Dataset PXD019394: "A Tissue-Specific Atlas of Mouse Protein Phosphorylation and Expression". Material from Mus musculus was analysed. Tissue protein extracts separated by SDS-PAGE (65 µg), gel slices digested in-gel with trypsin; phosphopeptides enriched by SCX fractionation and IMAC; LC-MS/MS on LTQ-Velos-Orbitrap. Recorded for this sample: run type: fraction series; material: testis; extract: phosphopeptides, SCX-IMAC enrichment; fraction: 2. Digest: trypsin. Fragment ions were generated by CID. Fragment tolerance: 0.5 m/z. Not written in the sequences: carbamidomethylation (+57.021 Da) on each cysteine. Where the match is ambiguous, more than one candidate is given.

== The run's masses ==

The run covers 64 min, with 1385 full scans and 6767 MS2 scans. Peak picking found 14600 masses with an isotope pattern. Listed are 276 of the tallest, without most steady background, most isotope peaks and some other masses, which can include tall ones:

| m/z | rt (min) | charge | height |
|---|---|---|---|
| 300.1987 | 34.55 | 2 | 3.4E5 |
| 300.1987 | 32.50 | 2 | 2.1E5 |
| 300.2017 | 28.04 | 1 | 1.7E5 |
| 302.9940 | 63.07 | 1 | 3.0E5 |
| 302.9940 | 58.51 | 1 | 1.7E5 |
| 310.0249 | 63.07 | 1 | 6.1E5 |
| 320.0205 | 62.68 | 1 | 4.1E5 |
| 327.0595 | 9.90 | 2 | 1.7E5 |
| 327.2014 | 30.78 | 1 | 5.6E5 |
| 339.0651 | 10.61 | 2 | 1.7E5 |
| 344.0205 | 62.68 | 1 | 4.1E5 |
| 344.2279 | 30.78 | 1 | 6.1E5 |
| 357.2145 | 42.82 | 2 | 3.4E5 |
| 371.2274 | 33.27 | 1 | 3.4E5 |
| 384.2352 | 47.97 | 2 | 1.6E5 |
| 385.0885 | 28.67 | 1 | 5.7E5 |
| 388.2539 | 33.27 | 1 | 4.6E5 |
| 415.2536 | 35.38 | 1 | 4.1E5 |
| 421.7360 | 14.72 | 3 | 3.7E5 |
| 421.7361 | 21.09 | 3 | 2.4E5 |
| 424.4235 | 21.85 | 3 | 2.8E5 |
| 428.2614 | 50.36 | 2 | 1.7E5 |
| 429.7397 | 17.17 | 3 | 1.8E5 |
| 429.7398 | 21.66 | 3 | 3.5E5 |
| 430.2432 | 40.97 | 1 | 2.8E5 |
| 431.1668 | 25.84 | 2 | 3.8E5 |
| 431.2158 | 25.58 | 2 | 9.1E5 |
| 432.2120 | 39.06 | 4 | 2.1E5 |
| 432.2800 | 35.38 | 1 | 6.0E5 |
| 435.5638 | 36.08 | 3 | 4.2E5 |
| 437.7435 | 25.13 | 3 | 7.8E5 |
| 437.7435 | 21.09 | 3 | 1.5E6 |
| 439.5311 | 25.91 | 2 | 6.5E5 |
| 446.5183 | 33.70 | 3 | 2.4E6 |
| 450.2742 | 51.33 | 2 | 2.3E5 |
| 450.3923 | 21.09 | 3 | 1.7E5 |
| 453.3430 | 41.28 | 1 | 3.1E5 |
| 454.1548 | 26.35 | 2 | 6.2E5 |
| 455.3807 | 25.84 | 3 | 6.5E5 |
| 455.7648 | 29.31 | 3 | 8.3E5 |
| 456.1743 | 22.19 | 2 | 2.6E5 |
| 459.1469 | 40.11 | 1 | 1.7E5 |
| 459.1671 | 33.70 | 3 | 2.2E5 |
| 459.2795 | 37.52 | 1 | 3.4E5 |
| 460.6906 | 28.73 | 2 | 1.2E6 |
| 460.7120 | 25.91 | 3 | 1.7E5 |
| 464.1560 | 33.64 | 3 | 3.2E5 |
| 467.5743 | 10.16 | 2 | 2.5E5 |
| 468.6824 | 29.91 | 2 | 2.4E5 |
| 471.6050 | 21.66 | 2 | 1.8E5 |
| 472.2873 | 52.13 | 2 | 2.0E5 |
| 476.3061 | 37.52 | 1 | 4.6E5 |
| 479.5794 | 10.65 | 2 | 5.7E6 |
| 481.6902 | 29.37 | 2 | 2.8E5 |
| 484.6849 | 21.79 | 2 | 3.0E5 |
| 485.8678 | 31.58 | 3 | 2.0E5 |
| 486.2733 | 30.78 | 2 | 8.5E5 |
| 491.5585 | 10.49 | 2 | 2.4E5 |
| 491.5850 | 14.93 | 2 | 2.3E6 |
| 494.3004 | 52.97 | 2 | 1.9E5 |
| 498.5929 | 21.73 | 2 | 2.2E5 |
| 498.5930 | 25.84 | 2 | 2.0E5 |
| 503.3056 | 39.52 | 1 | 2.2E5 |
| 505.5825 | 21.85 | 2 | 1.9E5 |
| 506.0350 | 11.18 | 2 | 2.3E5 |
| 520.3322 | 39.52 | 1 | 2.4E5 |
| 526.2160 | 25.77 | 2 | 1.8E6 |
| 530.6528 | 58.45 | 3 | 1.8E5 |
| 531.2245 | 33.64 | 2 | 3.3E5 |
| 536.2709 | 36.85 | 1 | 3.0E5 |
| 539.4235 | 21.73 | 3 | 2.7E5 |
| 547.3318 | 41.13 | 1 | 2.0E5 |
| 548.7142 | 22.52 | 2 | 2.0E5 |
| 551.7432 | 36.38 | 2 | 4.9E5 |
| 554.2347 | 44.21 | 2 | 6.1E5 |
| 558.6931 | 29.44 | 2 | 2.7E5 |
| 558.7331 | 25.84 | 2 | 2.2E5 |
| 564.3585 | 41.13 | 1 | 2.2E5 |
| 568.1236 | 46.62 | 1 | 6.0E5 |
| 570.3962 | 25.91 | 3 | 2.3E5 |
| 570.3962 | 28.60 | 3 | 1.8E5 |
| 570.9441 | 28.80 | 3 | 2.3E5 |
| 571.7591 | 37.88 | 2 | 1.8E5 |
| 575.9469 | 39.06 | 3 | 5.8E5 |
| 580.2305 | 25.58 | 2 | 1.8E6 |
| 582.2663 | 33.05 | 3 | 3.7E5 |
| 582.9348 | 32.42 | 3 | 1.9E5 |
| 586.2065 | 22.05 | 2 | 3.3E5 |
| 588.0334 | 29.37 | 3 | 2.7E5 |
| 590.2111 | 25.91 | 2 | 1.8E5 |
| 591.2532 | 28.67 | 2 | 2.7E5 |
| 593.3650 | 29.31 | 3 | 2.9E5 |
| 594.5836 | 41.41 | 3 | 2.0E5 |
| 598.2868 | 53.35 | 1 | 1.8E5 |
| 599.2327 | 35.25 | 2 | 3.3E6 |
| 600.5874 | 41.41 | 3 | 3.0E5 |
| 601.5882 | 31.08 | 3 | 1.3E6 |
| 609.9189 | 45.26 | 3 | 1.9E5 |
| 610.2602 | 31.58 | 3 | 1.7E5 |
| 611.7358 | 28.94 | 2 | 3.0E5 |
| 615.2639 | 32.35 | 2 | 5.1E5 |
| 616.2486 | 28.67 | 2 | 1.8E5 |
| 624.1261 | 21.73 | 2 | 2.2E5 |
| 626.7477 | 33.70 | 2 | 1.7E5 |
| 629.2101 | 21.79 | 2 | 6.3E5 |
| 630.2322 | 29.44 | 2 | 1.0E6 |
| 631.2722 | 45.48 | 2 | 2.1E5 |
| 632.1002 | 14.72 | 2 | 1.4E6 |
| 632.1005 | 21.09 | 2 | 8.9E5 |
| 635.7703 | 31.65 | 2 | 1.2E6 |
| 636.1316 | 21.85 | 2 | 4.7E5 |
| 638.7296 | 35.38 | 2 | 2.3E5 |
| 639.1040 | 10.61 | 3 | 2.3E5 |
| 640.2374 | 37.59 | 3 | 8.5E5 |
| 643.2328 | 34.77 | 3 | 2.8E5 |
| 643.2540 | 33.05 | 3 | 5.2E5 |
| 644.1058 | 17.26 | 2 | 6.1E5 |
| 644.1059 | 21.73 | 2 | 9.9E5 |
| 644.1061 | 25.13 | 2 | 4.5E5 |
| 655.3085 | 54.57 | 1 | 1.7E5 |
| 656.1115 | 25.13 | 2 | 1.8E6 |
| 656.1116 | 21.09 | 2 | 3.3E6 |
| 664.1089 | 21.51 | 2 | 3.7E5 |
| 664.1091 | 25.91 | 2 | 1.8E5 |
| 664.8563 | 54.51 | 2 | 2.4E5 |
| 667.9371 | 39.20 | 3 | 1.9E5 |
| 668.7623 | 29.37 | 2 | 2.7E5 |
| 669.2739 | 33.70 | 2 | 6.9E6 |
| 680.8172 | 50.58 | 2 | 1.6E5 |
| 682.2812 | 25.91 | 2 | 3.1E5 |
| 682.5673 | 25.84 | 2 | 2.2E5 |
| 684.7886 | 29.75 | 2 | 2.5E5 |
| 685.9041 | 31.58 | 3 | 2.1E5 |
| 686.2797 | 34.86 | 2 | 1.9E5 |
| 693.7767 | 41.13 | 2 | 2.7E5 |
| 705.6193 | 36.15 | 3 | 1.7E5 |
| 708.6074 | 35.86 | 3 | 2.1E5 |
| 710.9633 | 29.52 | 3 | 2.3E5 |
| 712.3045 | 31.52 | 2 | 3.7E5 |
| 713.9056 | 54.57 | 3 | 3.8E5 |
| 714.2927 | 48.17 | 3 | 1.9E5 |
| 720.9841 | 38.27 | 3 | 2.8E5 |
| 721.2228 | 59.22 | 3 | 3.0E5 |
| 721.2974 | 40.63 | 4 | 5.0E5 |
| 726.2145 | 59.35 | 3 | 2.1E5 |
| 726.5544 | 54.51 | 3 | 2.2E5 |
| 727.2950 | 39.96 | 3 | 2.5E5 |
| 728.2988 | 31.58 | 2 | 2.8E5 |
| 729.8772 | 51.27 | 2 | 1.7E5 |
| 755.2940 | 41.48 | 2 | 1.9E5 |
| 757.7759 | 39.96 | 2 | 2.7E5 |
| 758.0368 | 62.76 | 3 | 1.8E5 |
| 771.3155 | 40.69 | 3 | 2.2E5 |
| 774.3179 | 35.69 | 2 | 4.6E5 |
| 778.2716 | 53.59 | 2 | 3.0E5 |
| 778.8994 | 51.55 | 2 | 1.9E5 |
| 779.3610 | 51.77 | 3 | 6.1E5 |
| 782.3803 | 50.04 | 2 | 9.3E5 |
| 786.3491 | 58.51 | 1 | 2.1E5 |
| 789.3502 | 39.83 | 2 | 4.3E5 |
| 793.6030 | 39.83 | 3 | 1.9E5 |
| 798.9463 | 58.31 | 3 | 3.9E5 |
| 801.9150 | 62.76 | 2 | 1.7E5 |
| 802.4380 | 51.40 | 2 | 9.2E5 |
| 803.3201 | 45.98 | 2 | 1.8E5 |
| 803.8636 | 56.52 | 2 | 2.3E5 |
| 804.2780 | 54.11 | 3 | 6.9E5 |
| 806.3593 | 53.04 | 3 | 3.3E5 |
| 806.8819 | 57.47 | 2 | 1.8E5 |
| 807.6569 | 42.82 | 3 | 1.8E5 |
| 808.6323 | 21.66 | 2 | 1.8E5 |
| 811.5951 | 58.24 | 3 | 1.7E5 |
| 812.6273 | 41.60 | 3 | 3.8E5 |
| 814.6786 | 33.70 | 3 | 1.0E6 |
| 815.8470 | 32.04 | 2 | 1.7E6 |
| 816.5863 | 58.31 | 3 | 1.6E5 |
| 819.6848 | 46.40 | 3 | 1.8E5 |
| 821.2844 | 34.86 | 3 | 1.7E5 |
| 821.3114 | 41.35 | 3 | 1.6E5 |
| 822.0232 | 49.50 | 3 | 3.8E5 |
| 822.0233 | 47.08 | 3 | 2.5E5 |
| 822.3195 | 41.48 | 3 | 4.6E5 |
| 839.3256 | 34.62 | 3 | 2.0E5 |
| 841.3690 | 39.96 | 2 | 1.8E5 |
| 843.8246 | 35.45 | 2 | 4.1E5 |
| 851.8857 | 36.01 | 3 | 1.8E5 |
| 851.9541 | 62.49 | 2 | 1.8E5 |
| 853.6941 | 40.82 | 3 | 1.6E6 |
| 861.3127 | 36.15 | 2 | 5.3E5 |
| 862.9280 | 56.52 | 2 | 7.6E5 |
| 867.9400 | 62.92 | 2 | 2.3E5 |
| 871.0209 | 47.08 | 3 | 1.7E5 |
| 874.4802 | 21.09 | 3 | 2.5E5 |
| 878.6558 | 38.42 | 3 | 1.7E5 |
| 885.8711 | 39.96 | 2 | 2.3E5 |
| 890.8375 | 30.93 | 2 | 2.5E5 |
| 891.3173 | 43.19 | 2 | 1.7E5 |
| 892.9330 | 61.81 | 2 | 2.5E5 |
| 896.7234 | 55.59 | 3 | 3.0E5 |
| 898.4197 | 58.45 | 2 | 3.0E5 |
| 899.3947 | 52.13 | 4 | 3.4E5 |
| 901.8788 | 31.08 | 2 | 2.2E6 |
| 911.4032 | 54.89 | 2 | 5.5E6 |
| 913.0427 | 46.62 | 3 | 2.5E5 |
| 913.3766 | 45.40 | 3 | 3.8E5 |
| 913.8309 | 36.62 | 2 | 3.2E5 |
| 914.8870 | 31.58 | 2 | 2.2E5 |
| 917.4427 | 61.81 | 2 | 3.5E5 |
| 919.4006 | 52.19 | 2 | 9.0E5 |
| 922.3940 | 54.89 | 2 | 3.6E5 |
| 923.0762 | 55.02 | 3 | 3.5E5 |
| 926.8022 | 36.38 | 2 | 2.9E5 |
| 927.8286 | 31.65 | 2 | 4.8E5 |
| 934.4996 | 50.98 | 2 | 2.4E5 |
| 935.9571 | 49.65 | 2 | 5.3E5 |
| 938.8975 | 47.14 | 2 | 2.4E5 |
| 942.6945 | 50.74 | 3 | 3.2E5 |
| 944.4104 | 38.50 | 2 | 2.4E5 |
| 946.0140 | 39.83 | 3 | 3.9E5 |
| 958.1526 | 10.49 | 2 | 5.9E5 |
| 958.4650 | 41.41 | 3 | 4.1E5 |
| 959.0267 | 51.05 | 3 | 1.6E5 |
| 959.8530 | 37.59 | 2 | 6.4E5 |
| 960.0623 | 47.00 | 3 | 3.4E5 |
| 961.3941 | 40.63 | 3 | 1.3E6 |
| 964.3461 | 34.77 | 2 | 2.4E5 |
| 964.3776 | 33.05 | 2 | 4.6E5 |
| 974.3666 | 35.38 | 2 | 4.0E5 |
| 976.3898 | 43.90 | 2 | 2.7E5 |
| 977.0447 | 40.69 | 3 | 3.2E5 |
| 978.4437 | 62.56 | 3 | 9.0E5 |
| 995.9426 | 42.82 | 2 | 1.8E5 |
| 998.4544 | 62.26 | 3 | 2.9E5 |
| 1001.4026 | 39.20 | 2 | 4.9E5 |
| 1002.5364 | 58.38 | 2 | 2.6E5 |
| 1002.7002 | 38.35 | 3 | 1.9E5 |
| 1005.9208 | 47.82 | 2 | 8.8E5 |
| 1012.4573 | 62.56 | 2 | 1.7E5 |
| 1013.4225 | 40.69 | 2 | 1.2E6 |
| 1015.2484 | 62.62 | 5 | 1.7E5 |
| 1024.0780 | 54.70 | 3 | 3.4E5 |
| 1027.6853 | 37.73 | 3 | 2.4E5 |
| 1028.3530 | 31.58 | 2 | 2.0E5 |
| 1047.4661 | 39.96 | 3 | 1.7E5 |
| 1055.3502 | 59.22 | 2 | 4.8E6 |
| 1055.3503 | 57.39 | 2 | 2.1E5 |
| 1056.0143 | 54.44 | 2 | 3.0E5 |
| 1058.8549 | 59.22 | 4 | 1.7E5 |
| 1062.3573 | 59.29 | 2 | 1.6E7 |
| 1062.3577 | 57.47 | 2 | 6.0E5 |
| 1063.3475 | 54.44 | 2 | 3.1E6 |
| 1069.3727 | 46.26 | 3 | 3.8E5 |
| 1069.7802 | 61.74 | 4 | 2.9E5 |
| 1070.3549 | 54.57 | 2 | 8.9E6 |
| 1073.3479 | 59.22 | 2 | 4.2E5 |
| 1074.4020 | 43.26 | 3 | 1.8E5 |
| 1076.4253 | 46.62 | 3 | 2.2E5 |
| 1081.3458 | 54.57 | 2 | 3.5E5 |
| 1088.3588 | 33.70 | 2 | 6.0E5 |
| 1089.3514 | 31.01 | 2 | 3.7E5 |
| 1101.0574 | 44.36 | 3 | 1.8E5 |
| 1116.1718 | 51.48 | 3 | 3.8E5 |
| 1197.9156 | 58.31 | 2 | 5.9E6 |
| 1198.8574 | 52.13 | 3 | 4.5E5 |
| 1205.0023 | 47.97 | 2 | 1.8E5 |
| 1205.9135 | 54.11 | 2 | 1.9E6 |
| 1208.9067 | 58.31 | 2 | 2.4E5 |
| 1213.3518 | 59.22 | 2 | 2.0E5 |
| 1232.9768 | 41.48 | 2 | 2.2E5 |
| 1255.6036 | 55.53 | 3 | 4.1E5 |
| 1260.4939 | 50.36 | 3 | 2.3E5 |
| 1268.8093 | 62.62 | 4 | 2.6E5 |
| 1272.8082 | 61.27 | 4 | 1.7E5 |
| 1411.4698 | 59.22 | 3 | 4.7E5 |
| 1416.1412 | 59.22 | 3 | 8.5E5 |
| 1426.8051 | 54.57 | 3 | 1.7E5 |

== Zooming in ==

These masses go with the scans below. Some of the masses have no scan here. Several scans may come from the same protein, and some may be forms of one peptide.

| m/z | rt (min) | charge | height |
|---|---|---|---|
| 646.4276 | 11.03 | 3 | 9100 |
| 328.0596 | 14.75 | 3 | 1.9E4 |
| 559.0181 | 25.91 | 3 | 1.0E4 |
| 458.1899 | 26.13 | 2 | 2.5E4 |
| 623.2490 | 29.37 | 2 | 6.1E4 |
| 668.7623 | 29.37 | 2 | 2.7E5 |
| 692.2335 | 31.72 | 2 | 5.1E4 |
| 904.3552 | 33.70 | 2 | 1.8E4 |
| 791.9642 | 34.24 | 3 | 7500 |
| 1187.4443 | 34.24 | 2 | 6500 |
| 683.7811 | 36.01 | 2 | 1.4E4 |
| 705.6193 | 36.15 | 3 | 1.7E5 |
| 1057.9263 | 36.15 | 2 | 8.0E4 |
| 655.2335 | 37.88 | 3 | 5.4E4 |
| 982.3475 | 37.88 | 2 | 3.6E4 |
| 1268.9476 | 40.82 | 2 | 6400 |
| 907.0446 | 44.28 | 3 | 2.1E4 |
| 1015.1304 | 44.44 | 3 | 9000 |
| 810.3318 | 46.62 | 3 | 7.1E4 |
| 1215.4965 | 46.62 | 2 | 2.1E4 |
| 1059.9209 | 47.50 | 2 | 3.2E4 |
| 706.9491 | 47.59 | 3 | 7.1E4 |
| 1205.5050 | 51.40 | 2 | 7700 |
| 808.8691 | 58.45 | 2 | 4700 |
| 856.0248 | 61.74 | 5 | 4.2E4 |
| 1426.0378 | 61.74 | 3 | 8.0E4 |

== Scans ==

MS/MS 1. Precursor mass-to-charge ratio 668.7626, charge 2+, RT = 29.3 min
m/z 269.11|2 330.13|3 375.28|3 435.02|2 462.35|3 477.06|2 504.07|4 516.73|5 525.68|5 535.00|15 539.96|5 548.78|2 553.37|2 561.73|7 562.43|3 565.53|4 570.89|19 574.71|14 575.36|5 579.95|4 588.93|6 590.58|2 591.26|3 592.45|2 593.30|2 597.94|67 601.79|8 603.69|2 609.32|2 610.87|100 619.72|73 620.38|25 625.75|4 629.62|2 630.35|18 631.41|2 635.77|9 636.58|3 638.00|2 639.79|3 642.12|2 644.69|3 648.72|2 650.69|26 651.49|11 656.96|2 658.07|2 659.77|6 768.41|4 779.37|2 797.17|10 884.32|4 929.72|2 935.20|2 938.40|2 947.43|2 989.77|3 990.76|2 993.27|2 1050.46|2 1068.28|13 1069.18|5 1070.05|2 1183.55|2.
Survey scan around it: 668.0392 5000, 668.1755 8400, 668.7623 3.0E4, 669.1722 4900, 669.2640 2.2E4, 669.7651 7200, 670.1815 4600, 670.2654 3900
Matched peaks: y3 at 375.28, b4-H2O at 435.02, y4 at 462.35, b5 at 539.96, y10++ at 574.71, precursor-H3PO4++ at 619.72, y6 at 630.35, y6 iso1 at 631.41, precursor-H2O++ at 659.77, y7 at 797.17, y8 at 884.32, y10-H3PO4 at 1050.46
ID: TSPS(ph)SS(ph)PASLSR
Probability correct: 50%
Also possible: TS(ph)PSSS(ph)PASLSR [40%]; T(ph)SPSSS(ph)PASLSR [5%]
Positional isomers that this scan does not fully resolve.

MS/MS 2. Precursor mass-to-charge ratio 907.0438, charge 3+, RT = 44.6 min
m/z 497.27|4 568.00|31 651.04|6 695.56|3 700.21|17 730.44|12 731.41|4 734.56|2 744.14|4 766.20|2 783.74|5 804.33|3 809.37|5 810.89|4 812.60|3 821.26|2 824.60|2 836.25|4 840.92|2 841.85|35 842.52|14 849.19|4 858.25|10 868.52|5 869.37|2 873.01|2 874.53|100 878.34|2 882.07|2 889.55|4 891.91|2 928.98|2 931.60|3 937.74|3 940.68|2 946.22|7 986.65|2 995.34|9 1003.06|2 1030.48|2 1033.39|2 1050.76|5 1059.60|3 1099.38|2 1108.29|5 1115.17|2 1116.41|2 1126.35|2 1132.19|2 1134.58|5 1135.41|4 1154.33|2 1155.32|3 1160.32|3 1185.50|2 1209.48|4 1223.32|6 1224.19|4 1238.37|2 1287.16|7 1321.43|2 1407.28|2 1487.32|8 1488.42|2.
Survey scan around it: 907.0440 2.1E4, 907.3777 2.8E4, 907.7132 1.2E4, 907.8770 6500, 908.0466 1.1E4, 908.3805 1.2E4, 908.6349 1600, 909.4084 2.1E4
Matched peaks: y10++ at 568.00, y12-H3PO4++ at 651.04, y12++ at 700.21, y6 at 730.44, y13-H3PO4++ at 734.56, b14++ at 841.85, precursor-H3PO4+++ at 874.53, y8 at 940.68, y10 at 1134.58, y10 iso1 at 1135.41, y20-H3PO4++ at 1160.32, b22-H3PO4++ at 1238.37, b22++ at 1287.16, b11 at 1321.43
ID: SSQGLEEKS(ph)QS(ph)PS(ph)PPPLPEDLEK
Probability correct: 40%
Also possible: SS(ph)QGLEEKSQS(ph)PS(ph)PPPLPEDLEK [20%]; S(ph)SQGLEEKSQS(ph)PS(ph)PPPLPEDLEK [20%]
Positional isomers that this scan does not fully resolve.

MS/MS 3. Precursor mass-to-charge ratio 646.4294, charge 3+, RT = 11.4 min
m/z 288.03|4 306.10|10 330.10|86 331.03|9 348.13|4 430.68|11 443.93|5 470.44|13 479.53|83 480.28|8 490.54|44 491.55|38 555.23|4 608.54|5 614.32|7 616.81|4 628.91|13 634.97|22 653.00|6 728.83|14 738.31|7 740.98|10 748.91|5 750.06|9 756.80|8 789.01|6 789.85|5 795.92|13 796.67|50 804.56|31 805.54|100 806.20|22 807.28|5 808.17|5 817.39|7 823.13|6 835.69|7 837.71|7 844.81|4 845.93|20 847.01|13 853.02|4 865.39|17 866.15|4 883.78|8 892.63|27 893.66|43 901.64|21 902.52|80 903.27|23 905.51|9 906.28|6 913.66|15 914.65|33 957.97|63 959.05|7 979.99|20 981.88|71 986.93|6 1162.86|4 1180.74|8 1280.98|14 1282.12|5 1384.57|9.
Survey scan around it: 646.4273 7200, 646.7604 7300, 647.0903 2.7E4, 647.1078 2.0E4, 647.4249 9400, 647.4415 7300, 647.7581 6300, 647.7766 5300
Matched peaks: no assignments
ID: none found

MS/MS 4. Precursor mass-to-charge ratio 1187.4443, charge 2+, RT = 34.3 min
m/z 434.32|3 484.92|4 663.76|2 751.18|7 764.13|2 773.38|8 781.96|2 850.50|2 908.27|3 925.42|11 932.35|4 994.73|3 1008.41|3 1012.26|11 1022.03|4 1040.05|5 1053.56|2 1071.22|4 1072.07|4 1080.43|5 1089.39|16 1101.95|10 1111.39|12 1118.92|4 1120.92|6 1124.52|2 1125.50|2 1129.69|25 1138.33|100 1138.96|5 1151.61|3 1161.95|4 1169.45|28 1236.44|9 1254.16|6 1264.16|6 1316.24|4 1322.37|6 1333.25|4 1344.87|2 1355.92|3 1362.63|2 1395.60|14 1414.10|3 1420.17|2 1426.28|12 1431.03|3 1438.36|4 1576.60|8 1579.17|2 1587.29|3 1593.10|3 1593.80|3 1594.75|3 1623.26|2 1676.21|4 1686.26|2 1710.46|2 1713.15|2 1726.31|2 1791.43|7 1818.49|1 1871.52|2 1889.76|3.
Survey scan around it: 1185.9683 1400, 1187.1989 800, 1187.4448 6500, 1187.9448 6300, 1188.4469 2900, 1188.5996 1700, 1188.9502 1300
Matched peaks: y3 at 434.32, b4 at 484.92, y6 at 751.18, b6-NH3 at 764.13, y8-NH3 at 908.27, y8 at 925.42, y9 at 1012.26, b9-H3PO4 at 1022.03, b9-H2O at 1101.95, y10 at 1125.50, precursor-H3PO4++ at 1138.33, y11-H2O at 1236.44, b11-H3PO4 at 1264.16, y13 at 1426.28, b13-H3PO4 at 1438.36, b14 at 1623.26, b15 at 1710.46, y16-H3PO4 at 1791.43, y16-H2O at 1871.52
ID: IQQDS(ph)ES(ph)GDELSSSSTEQMR
Probability correct: 98%

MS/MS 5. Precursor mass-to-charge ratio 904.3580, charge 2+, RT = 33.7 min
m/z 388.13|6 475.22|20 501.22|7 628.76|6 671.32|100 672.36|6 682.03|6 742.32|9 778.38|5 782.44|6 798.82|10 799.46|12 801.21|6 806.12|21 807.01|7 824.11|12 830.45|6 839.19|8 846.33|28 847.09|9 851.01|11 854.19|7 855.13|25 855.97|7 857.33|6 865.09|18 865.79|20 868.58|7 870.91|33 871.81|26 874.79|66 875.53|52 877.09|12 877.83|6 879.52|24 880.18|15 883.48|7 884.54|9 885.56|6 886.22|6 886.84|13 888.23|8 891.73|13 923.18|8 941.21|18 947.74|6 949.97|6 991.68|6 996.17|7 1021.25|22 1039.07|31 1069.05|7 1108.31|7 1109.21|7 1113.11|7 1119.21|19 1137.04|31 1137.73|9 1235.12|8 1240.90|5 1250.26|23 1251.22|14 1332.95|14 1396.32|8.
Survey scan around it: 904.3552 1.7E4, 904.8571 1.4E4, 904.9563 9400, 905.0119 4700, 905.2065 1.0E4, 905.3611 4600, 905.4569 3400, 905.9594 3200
Matched peaks: y4 at 388.13, y5 at 475.22, y7 at 671.32, y7 iso1 at 672.36, y8 at 742.32, y9-NH3 at 782.44, y9 at 799.46, a10 at 1109.21, b10-H2O at 1119.21, b10 at 1137.04
ID: DTEDTS(ph)S(ph)LGAPVSSPGK
Probability correct: 25%
Also possible: DTEDT(ph)SS(ph)LGAPVSSPGK [20%]; DT(ph)EDTSS(ph)LGAPVSSPGK [15%]; DTEDT(ph)S(ph)SLGAPVSSPGK [15%]
Positional isomers that this scan does not fully resolve.

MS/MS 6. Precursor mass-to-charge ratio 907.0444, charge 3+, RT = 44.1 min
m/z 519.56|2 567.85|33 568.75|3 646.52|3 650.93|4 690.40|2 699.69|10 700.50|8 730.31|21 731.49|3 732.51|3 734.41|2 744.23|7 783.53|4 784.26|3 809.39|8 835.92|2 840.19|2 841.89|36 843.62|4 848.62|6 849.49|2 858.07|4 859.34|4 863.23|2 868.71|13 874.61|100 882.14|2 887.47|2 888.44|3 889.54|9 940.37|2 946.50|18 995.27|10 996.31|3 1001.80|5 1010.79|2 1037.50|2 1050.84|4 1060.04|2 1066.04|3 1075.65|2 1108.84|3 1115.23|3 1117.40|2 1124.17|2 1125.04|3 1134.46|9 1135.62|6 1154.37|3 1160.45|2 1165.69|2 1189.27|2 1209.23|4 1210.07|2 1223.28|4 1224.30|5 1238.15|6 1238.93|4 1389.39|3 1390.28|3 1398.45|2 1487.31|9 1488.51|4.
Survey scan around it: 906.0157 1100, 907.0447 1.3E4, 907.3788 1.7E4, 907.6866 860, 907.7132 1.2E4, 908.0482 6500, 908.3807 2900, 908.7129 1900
Matched peaks: y10++ at 567.85, y12-H3PO4++ at 650.93, y12++ at 699.69, y6 at 730.31, y6 iso1 at 731.49, b13-H3PO4++ at 744.23, y13++ at 783.53, b14++ at 841.89, b8 at 859.34, precursor-H3PO4+++ at 874.61, y8 at 940.37, b17-H3PO4++ at 946.50, y9 at 1037.50, y18++ at 1124.17, y10 at 1134.46, y10 iso1 at 1135.62, b10 at 1154.37, y20++ at 1209.23, b22-H3PO4++ at 1238.15, b13-H3PO4 at 1487.31
ID: SSQGLEEKS(ph)QS(ph)PS(ph)PPPLPEDLEK
Probability correct: 85%

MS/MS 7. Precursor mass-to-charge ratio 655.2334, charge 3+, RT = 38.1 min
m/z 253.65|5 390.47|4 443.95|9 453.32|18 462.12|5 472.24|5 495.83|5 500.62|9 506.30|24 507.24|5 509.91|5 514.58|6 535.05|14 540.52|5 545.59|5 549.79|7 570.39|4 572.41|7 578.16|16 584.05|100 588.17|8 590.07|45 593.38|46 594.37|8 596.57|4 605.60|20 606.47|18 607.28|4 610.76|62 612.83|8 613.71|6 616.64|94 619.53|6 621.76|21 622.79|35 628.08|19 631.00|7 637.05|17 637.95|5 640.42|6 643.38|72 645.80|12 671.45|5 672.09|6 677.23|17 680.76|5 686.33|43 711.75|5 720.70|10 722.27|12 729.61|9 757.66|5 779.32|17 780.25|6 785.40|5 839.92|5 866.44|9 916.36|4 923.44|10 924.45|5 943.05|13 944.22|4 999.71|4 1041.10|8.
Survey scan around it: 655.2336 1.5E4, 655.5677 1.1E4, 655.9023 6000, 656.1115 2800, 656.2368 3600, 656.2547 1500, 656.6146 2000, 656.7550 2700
Matched peaks: y9-H2O++ at 453.32, b8-H3PO4++ at 472.24, b9-H3PO4++ at 500.62, y4 at 506.30, y4 iso1 at 507.24, b9++ at 549.79, y5 or b10++ at 593.38, b11-H2O++ at 612.83, b11++ at 621.76, precursor-H3PO4+++ at 622.79, y12-H2O++ or b12-H3PO4++ at 637.05, y13-H3PO4++ at 640.42, y12++ at 645.80, b12-H2O++ at 677.23, b12++ at 686.33, b13-H2O++ at 720.70, y6 at 722.27, b14-H3PO4++ or b13++ at 729.61, y7 at 779.32, y7 iso1 at 780.25, y8 at 866.44, y9 at 923.44, y9 iso1 at 924.45
ID: T(ph)HS(ph)TSSS(ph)IGSGESPFSR
Probability correct: 20%
Also possible: T(ph)HS(ph)TSS(ph)SIGSGESPFSR [15%]; T(ph)HS(ph)TS(ph)SSIGSGESPFSR [10%]; THS(ph)T(ph)SS(ph)SIGSGESPFSR [5%]
Positional isomers that this scan does not fully resolve.

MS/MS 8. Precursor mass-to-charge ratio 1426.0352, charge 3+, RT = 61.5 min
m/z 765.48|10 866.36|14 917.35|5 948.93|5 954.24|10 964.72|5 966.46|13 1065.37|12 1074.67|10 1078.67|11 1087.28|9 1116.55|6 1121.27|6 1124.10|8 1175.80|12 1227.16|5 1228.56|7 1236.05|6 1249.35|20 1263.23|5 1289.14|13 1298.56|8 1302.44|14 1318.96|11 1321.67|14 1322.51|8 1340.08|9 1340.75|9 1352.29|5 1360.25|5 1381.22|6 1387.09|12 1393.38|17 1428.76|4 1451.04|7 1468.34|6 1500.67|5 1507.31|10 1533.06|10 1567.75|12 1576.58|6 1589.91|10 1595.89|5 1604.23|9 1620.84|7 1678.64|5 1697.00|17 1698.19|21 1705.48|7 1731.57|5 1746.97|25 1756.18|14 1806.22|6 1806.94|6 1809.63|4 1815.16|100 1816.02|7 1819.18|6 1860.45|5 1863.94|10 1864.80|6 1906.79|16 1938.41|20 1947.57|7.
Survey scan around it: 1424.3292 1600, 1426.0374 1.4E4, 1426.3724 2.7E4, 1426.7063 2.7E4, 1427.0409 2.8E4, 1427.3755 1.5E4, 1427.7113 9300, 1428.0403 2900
Matched peaks: y7 at 765.48, y8 at 866.36, b18-H3PO4++ at 966.46, b19++ or y19-H2O++ at 1065.37, y19++ at 1074.67, b20++ at 1121.27, y20++ at 1124.10, b23++ or y35+++ at 1298.56, y24++ at 1321.67, y12 at 1340.75, precursor-H3PO4+++ at 1393.38, b28-H2O++ at 1567.75, b28++ at 1576.58, y29-H2O++ at 1604.23, b30-H2O++ or b30-NH3++ at 1697.00, b31++ or b32-H3PO4++ at 1756.18, y16 at 1809.63, y33++ at 1815.16, y17 at 1906.79, y35-H2O++ at 1938.41, y35++ at 1947.57
ID: SQS(ph)PS(ph)PPPLPEDLEKAPVVLQPEQIVSEEETPPPLLTK
Probability correct: 40%
Also possible: S(ph)QSPS(ph)PPPLPEDLEKAPVVLQPEQIVSEEETPPPLLTK [30%]; S(ph)QS(ph)PSPPPLPEDLEKAPVVLQPEQIVSEEETPPPLLTK [20%]
Positional isomers that this scan does not fully resolve.

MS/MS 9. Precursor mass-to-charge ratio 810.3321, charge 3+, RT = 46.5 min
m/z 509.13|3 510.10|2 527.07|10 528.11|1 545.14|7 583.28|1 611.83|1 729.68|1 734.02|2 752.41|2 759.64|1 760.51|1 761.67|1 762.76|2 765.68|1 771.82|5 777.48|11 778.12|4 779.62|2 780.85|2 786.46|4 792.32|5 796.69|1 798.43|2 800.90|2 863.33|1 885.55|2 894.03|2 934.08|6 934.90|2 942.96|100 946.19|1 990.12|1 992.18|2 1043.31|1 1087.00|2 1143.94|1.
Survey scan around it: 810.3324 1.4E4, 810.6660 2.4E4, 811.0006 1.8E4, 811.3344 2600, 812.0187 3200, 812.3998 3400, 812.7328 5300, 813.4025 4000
Matched peaks: b5-H2O at 527.07, b5-H2O iso1 at 528.11, b5 at 545.14, y6 at 779.62, b7-NH3 at 792.32, y16-H2O++ at 934.08, y16++ at 942.96
ID: NTETVPS(ph)QNNSGSSS(ph)PVFNFR
Probability correct: 20%
Also possible: NTETVPSQNNS(ph)GSSS(ph)PVFNFR [20%]; NTETVPSQNNSGS(ph)SS(ph)PVFNFR [15%]; NTETVPSQNNSGSS(ph)S(ph)PVFNFR [15%]
Positional isomers that this scan does not fully resolve.

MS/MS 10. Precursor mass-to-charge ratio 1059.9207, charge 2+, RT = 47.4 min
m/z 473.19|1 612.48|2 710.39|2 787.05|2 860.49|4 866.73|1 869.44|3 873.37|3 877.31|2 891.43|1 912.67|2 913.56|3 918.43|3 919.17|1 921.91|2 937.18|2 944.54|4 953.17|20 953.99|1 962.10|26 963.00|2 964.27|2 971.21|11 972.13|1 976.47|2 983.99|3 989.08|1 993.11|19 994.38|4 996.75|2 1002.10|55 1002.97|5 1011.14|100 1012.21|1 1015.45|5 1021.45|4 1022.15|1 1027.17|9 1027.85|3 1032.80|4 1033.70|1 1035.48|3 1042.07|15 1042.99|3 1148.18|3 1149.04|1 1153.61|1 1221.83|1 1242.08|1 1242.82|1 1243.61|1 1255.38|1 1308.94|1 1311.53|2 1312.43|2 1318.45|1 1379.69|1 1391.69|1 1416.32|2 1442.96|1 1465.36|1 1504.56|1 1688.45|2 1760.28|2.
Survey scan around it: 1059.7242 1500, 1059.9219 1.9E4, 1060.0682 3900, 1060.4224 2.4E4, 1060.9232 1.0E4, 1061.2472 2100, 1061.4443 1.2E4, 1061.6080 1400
Matched peaks: y6 at 710.39, y16-H3PO4++ at 869.44, b8-H3PO4 at 873.37, y9-H3PO4 or b8-H2O at 953.17, b8 at 971.21, b8 iso1 at 972.13, precursor-H3PO4++ at 1011.14, y10 at 1148.18, y10 iso1 at 1149.04, y12-H3PO4 at 1318.45, y15 at 1688.45
ID: WPFSGKTS(ph)PSSS(ph)PASLS(ph)R
Probability correct: 35%
Also possible: WPFSGKTS(ph)PSSS(ph)PAS(ph)LSR [30%]
Positional isomers that this scan does not fully resolve.

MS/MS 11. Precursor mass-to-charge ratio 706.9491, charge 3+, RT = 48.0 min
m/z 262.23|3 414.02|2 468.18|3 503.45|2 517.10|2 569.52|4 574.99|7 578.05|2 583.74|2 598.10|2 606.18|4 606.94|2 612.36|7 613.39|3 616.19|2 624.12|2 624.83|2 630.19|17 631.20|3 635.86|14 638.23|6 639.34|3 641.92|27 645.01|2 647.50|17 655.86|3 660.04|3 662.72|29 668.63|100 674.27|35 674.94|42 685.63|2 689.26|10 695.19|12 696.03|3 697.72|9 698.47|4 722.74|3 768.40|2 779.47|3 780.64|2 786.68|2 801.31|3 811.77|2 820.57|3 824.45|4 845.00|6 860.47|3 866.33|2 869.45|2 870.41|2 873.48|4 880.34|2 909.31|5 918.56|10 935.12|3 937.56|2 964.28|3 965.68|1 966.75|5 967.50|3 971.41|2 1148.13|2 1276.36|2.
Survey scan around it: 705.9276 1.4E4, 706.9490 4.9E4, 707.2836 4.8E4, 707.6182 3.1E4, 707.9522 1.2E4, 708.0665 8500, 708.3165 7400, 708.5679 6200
Matched peaks: y2 at 262.23, y10++ at 574.99, y6-H3PO4 at 612.36, y12++ at 668.63, precursor-H3PO4+++ at 674.27, y7-H3PO4 at 779.47, y7-H3PO4 iso1 at 780.64, y15++ at 845.00, y16-H3PO4++ at 869.45, b8-H3PO4 at 873.48, y16++ at 918.56, y8 at 964.28, b8 at 971.41
ID: WPFS(ph)GKTSPSSS(ph)PAS(ph)LSR
Probability correct: 15%
Also possible: WPFS(ph)GKTSPSS(ph)S(ph)PASLSR [15%]; WPFSGKTS(ph)PSSS(ph)PAS(ph)LSR [10%]; WPFSGKTS(ph)PSS(ph)S(ph)PASLSR [10%]
Positional isomers that this scan does not fully resolve.

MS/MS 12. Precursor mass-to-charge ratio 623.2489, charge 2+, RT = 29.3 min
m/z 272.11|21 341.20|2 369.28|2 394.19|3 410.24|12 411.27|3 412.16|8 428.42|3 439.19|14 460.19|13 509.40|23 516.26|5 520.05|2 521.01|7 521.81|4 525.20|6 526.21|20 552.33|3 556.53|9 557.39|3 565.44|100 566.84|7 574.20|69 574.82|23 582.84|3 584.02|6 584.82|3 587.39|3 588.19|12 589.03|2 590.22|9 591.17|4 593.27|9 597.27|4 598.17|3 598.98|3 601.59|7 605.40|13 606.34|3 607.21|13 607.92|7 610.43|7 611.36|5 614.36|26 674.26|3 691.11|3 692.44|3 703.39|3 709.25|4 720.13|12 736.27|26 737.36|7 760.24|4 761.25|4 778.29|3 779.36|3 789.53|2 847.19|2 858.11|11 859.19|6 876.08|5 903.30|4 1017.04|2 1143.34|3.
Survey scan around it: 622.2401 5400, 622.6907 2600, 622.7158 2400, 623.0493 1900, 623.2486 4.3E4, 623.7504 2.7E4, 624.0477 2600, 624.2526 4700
Matched peaks: y2 at 272.11, y3-H3PO4 at 341.20, b4-H3PO4 at 412.16, y3 at 439.19, y8-H3PO4++ at 460.19, y8++ at 509.40, y4 at 526.21, precursor-H3PO4++ at 574.20, b5-NH3 at 590.22, b5-NH3 iso1 at 591.17, b5 at 607.21, precursor-H2O++ at 614.36, b7-H3PO4 at 709.25, b6 at 720.13, y6 at 736.27, y6 iso1 at 737.36, y7 at 903.30
ID: LDNS(ph)PISS(ph)PR
Probability correct: 98%

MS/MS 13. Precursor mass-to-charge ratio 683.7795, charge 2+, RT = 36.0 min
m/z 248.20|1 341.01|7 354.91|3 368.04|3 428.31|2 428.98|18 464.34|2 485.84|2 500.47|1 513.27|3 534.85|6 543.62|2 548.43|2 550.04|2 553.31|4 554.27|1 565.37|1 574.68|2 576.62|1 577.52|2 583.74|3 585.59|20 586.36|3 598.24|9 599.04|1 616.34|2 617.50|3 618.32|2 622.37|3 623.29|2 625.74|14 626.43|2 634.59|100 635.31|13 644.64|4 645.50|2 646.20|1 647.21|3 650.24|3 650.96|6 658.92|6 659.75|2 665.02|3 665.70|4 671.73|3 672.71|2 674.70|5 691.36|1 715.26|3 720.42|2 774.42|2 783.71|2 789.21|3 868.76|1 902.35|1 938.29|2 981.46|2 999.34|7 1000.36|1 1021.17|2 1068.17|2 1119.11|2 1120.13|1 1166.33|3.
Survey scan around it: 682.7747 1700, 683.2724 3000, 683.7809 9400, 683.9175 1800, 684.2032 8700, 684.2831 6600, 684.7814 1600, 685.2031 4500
Matched peaks: b3 at 368.04, y10-H3PO4++ at 534.85, y10++ at 583.74, y6 at 622.37, y6 iso1 at 623.29, precursor-H3PO4++ at 634.59, b6-H3PO4 at 647.21, precursor-H2O++ at 674.70, y7 at 789.21, y9 at 999.34, y9 iso1 at 1000.36, b10-H3PO4 at 1021.17, y10 at 1166.33
ID: SLS(ph)PLS(ph)GTTDTK
Probability correct: 90%

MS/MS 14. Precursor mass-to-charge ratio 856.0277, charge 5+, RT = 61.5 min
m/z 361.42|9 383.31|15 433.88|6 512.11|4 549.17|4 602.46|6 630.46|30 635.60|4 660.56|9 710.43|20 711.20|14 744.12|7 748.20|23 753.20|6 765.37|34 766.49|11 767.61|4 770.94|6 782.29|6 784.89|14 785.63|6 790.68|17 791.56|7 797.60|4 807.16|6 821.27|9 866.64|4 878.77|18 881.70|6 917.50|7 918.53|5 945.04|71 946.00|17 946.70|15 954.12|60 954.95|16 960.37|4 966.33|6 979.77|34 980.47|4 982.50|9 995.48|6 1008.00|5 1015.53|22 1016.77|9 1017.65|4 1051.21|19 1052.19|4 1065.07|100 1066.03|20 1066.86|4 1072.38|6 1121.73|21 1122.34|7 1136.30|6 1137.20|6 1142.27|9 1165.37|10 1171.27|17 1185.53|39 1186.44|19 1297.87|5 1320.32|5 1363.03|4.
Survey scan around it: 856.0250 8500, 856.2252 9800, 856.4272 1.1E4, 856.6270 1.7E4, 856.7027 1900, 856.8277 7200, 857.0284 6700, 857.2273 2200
Matched peaks: y3 at 361.42, y7++ at 383.31, y8++ at 433.88, b5-H3PO4 at 549.17, b6 at 744.12, y7 at 765.37, y7 iso1 at 766.49, y8 at 866.64, y17++ at 954.12, y9 at 995.48, b18++ at 1015.53, b9 at 1051.21, b9 iso1 at 1052.19, b19++ at 1065.07, b20++ at 1121.73, b21++ at 1185.53
ID: S(ph)QS(ph)PSPPPLPEDLEKAPVVLQPEQIVSEEETPPPLLTK
Probability correct: 45%
Also possible: SQS(ph)PS(ph)PPPLPEDLEKAPVVLQPEQIVSEEETPPPLLTK [35%]; S(ph)QSPS(ph)PPPLPEDLEKAPVVLQPEQIVSEEETPPPLLTK [5%]
Positional isomers that this scan does not fully resolve.

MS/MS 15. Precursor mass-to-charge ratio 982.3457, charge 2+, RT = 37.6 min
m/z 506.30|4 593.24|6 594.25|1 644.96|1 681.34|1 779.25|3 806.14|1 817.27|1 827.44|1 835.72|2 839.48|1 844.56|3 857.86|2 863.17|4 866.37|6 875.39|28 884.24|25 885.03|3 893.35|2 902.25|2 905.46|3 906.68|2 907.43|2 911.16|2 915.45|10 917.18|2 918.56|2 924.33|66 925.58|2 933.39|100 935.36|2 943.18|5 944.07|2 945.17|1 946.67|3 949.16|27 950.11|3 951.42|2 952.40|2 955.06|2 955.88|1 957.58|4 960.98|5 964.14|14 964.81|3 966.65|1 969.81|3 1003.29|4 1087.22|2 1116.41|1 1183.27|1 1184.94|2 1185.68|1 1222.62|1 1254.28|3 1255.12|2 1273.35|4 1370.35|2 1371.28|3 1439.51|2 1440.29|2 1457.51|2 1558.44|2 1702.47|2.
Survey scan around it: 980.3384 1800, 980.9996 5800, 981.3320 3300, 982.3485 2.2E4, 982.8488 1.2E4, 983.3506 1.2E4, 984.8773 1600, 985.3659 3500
Matched peaks: y4 at 506.30, y5 at 593.24, y5 iso1 at 594.25, y7 at 779.25, b8-H3PO4 at 863.17, y9-H3PO4 at 905.46, precursor-H3PO4++ at 933.39, b8-H2O at 943.18, b8-H2O iso1 at 944.07, y9 at 1003.29, b10-H3PO4 at 1087.22, b12-H3PO4 at 1273.35, b12 at 1371.28, b15 at 1702.47
ID: T(ph)HSTSS(ph)SIGS(ph)GESPFSR
Probability correct: 30%
Also possible: T(ph)HSTSSS(ph)IGS(ph)GESPFSR [15%]; THS(ph)TSS(ph)SIGS(ph)GESPFSR [10%]; THS(ph)TSSS(ph)IGS(ph)GESPFSR [10%]
Positional isomers that this scan does not fully resolve.

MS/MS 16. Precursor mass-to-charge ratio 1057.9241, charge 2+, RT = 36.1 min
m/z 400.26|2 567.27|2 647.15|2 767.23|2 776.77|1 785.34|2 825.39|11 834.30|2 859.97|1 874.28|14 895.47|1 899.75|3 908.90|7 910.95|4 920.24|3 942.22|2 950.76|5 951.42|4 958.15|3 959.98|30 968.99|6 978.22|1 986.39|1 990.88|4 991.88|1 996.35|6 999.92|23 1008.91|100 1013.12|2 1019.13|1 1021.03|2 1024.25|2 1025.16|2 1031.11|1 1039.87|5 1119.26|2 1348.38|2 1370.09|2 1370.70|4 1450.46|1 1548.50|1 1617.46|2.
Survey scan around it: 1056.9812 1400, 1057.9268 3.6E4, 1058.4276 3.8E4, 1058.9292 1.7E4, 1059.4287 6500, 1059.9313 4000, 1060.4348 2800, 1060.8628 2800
Matched peaks: b6-H3PO4 at 647.15, y7 at 767.23, y16-H3PO4++ at 825.39, y16++ at 874.28, y17-H3PO4++ at 908.90, y17++ at 958.15, y9 at 996.35, precursor-H3PO4++ at 1008.91, b10 at 1119.26, b12 at 1348.38, y13 at 1370.70, b14-H3PO4 at 1450.46, b14 at 1548.50, b15-H3PO4 at 1617.46
ID: SLS(ph)PLS(ph)GTTDTKAES(ph)PAGR
Probability correct: 85%

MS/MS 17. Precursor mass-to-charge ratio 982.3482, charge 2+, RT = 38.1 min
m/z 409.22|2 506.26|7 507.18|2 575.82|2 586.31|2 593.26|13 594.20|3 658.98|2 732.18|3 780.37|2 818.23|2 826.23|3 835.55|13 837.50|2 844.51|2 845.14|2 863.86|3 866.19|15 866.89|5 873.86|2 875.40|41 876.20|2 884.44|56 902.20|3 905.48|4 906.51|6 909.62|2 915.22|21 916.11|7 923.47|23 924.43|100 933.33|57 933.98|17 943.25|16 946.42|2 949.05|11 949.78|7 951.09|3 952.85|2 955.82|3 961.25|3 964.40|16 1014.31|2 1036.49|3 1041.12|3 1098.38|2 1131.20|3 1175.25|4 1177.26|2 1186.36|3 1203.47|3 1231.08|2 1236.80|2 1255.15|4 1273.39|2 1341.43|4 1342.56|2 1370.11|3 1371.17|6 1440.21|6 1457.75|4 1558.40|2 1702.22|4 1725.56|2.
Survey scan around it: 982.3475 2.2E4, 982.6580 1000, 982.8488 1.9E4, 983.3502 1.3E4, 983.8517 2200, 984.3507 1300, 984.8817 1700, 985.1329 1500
Matched peaks: y4 at 506.26, y5 at 593.26, y8 at 866.19, y9-H2O at 905.48, y9-NH3 at 906.51, y9 at 923.47, precursor-H3PO4++ at 933.33, b8-H3PO4 at 943.25, y10 at 1036.49, b8 at 1041.12, y11-NH3 at 1186.36, y11 at 1203.47, b12-H3PO4 at 1273.39, b12 at 1371.17, y14 at 1558.40, y15 at 1725.56
ID: THS(ph)TSS(ph)S(ph)IGSGESPFSR
Probability correct: 45%
Also possible: T(ph)HSTSS(ph)S(ph)IGSGESPFSR [15%]; THS(ph)TS(ph)SS(ph)IGSGESPFSR [10%]; THST(ph)SS(ph)S(ph)IGSGESPFSR [5%]
Positional isomers that this scan does not fully resolve.

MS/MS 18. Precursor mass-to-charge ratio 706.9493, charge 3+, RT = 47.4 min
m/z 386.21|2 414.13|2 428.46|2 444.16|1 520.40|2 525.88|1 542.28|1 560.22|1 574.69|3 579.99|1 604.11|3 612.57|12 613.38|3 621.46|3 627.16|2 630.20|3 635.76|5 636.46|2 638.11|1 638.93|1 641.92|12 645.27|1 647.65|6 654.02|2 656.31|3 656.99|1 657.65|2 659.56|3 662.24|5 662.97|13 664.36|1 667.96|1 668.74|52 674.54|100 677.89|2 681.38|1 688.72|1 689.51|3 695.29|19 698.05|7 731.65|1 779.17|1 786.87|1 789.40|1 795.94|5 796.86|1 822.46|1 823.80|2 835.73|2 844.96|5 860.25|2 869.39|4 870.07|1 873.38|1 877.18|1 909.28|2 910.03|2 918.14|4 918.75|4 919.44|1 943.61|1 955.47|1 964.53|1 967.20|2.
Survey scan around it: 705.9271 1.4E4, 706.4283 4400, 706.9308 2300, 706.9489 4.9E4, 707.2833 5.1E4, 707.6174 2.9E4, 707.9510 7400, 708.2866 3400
Matched peaks: y10++ at 574.69, b12-H3PO4++ at 656.31, precursor-H3PO4+++ at 674.54, y15-H3PO4++ at 795.94, y15++ at 844.96, y16-H3PO4++ at 869.39
ID: WPFSGKTS(ph)PSSS(ph)PAS(ph)LSR
Probability correct: 30%
Also possible: WPFSGKTS(ph)PSSS(ph)PASLS(ph)R [15%]; WPFS(ph)GKTSPSSS(ph)PAS(ph)LSR [15%]; WPFS(ph)GKTSPSSS(ph)PASLS(ph)R [5%]
Positional isomers that this scan does not fully resolve.

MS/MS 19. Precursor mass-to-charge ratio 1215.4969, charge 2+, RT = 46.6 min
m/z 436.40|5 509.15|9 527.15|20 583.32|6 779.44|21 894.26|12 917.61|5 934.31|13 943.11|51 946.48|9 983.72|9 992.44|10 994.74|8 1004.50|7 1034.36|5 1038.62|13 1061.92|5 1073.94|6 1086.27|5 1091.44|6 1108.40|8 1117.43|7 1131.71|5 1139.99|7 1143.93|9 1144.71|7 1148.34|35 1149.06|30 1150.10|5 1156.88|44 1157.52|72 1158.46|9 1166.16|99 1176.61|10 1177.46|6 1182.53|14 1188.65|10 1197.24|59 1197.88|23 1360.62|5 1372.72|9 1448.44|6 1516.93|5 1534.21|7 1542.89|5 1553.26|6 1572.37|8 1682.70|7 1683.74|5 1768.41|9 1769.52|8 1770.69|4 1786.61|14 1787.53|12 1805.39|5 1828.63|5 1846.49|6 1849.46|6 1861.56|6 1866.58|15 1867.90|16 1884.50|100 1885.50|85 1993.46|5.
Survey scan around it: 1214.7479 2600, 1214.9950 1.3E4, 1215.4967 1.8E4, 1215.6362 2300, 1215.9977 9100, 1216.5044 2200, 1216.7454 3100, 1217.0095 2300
Matched peaks: y3 at 436.40, b5-H2O at 527.15, y4 at 583.32, y6 at 779.44, y15++ or y16-H3PO4++ at 894.26, y16++ at 943.11, y7 at 946.48, y17++ at 992.44, b9-NH3 at 1034.36, b10-NH3 at 1148.34, y20-H2O++ at 1149.06, precursor-H3PO4++ at 1166.16, y12-H2O at 1360.62, y16-H3PO4 at 1786.61, b17-H2O at 1828.63, b17 at 1846.49, y16-H2O at 1866.58, y16 at 1884.50, y16 iso1 at 1885.50, b18 at 1993.46
ID: NTETVPS(ph)QNNSGSSS(ph)PVFNFR picked at isotope +1
Probability correct: 40%
Also possible: NTETVPSQNNS(ph)GSSS(ph)PVFNFR picked at isotope +1 [35%]
Positional isomers that this scan does not fully resolve.

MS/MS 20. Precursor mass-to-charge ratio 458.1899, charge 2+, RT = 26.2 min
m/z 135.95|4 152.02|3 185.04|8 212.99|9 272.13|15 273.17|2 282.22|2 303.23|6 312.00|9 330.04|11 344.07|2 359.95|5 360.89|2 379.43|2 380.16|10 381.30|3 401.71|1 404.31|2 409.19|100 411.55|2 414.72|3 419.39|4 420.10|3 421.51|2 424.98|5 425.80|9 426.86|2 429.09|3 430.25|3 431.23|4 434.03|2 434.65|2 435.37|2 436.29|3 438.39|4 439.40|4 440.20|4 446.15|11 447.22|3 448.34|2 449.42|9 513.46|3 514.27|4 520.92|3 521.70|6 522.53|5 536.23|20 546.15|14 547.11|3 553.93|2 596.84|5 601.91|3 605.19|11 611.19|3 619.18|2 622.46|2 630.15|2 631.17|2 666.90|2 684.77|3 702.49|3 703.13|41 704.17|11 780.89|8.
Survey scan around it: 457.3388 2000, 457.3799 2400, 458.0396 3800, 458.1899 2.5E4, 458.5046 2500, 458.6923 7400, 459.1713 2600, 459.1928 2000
Matched peaks: b2 at 212.99, y2 at 272.13, b3-H3PO4 at 282.22, b3 at 380.16, b3 iso1 at 381.30, precursor-H3PO4++ at 409.19, precursor-H2O++ at 449.42, y4 at 536.23, b5-H3PO4 at 546.15, b5-H3PO4 iso1 at 547.11, y5-H3PO4 at 605.19, y5 at 703.13, y5 iso1 at 704.17
ID: VIS(ph)PS(ph)PR
Probability correct: 99%

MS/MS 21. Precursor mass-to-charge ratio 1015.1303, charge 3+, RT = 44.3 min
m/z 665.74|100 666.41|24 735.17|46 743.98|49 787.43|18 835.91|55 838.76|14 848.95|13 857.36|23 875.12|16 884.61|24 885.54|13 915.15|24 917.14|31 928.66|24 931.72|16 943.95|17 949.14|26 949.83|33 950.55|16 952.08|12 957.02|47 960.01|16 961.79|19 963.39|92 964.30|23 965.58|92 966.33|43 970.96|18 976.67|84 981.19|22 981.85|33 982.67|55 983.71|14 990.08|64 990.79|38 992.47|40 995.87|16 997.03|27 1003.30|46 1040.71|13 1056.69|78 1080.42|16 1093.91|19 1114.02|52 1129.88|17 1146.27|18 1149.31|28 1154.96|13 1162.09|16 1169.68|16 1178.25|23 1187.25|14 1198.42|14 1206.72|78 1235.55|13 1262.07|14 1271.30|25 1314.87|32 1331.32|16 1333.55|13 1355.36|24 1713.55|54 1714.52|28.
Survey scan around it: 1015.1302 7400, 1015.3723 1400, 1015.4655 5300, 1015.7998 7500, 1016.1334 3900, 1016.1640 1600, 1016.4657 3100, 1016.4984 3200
Matched peaks: y12++ at 665.74, y6 at 735.17, y13++ at 743.98, y15++ at 835.91, b17++ at 857.36, y17++ at 928.66, y8 at 963.39, y8 iso1 at 964.30, b20++ at 976.67, precursor-H3PO4+++ at 982.67, y20++ at 1056.69, b22-H2O++ at 1080.42, y21++ at 1114.02, y22++ at 1149.31, b23++ at 1154.96, y23++ at 1178.25, b12 at 1187.25, y24++ at 1206.72, y25++ at 1271.30, y26++ at 1314.87, b17 at 1713.55, b17 iso1 at 1714.52
ID: (ac)-MQNSEGGADSPASVALRPAAQPMPAS(ph)PQR
Probability correct: 99%

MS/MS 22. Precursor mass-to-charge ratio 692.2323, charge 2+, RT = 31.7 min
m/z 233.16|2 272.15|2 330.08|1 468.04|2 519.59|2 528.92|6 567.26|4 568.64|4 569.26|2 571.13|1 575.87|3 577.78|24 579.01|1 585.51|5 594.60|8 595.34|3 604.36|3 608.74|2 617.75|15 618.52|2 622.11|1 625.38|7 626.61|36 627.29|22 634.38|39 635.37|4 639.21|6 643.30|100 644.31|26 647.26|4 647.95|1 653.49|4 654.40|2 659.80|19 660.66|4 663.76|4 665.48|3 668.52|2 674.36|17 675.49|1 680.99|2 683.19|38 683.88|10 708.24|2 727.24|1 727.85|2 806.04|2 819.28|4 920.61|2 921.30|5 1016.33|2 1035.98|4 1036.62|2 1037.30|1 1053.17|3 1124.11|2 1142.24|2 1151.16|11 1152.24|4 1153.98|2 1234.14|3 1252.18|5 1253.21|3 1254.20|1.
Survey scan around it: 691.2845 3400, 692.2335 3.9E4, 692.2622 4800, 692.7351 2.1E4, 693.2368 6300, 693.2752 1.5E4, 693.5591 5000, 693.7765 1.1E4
Matched peaks: y2 at 233.16, b10-H3PO4++ or y5 at 577.78, b10-H2O++ at 617.75, b10++ or y10-H2O++ at 626.61, b5 at 639.21, precursor-H3PO4++ at 643.30, y6-H3PO4 at 647.26, precursor-H2O++ at 683.19, precursor-NH3++ at 683.88, b6-H3PO4 at 708.24, b7 at 921.30, b8 at 1035.98, b9-H3PO4 at 1053.17, b9 at 1151.16, b9 iso1 at 1152.24, b10-H2O at 1234.14
ID: LKS(ph)DDS(ph)DDDTL
Probability correct: 99%

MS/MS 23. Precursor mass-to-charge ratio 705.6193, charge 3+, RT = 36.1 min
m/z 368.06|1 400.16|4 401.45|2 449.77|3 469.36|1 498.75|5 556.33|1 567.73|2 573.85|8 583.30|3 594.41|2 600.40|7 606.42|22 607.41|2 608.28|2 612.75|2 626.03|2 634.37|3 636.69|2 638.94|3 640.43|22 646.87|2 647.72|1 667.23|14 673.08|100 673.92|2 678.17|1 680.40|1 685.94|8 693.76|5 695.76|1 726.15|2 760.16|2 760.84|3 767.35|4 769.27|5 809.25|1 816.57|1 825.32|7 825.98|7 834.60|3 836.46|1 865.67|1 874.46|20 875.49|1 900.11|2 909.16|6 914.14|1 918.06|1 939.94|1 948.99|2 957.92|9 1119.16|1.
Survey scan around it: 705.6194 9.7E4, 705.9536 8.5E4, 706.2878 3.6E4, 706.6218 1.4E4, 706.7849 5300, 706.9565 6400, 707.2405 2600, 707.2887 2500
Same neutral mass as scan 16, at another charge and at about the same time. Shared peaks include scan 16's y7, y16++ and y17++.
Matched peaks: y4 at 400.16, y9-H3PO4++ at 449.77, y9++ at 498.75, y16+++ at 583.30, y17-H3PO4+++ or y11++ at 606.42, y12-H3PO4++ at 608.28, b12-H3PO4++ at 626.03, precursor-H3PO4+++ at 673.08, y13++ at 685.94, y7 at 767.35, y14++ at 769.27, y16-H3PO4++ at 825.32, y16++ at 874.46, y17-H3PO4++ at 909.16, y17++ at 957.92
ID: SLS(ph)PLS(ph)GTTDTKAES(ph)PAGR
Probability correct: 85%
Also possible: S(ph)LSPLS(ph)GTTDTKAES(ph)PAGR [5%]
Positional isomers that this scan does not fully resolve.

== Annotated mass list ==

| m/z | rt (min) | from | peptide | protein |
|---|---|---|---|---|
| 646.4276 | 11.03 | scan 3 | not assigned | - |
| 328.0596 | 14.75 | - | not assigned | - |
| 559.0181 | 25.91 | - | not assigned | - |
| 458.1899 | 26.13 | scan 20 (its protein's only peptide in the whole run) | VIS(ph)PS(ph)PR | Lrrc49 (or a close relative) (rests on one peptide) |
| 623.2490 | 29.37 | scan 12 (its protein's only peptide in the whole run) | LDNS(ph)PISS(ph)PR | Zfc3h1 (rests on one peptide) |
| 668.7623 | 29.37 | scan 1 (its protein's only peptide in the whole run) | TSPS(ph)SS(ph)PASLSR (site uncertain) | Pcyt1a (rests on one peptide) |
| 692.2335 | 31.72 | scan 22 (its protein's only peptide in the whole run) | LKS(ph)DDS(ph)DDDTL | Slc35a5 (rests on one peptide) |
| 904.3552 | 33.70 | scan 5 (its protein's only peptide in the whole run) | DTEDTS(ph)S(ph)LGAPVSSPGK (only a guess) | Slc52a3, if the peptide is right (rests on one peptide) |
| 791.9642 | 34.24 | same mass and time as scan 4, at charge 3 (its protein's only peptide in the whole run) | IQQDS(ph)ES(ph)GDELSSSSTEQMR | Arhgap12 (rests on one peptide) |
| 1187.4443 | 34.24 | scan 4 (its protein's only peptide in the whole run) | IQQDS(ph)ES(ph)GDELSSSSTEQMR | Arhgap12 (rests on one peptide) |
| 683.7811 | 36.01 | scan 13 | SLS(ph)PLS(ph)GTTDTK | Acin1 |
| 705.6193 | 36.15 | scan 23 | SLS(ph)PLS(ph)GTTDTKAES(ph)PAGR (site uncertain) | Acin1 |
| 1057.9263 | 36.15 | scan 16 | SLS(ph)PLS(ph)GTTDTKAES(ph)PAGR | Acin1 |
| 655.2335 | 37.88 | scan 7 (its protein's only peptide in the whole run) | T(ph)HS(ph)TSSS(ph)IGSGESPFSR (only a guess) | Ndrg3, if the peptide is right (rests on one peptide) |
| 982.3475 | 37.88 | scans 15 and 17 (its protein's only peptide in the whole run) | THS(ph)TSS(ph)S(ph)IGSGESPFSR (only a guess) | Ndrg3, if the peptide is right (rests on one peptide) |
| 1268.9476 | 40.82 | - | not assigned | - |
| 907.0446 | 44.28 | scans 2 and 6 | SSQGLEEKS(ph)QS(ph)PS(ph)PPPLPEDLEK | a variant or close relative of Acin1 |
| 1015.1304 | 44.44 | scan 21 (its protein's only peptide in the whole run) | (ac)-MQNSEGGADSPASVALRPAAQPMPAS(ph)PQR | Rfx2 (rests on one peptide) |
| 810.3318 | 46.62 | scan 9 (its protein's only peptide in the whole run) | NTETVPS(ph)QNNSGSSS(ph)PVFNFR (only a guess) | Camsap3, if the peptide is right (rests on one peptide) |
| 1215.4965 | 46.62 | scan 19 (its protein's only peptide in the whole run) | NTETVPS(ph)QNNSGSSS(ph)PVFNFR picked at isotope +1 (only a guess) | Camsap3, if the peptide is right (rests on one peptide) |
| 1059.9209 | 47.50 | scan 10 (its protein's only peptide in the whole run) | WPFSGKTS(ph)PSSS(ph)PASLS(ph)R (only a guess) | Pcyt1a, if the peptide is right (rests on one peptide) |
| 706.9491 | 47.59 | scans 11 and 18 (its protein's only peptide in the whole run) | WPFSGKTS(ph)PSSS(ph)PAS(ph)LSR (only a guess) | Pcyt1a, if the peptide is right (rests on one peptide) |
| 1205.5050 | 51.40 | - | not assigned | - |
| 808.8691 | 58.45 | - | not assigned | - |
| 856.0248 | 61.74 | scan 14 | S(ph)QS(ph)PSPPPLPEDLEKAPVVLQPEQIVSEEETPPPLLTK (site uncertain) | Acin1 |
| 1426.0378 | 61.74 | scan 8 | SQS(ph)PS(ph)PPPLPEDLEKAPVVLQPEQIVSEEETPPPLLTK (site uncertain) | Acin1 |

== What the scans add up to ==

- Scans 6, 8, 13, 14, 16 and 23: 4 peptides of Apoptotic chromatin condensation inducer in the nucleus (Acin1, Q9JIX8) or of its close relatives. Scan 2 may belong here too.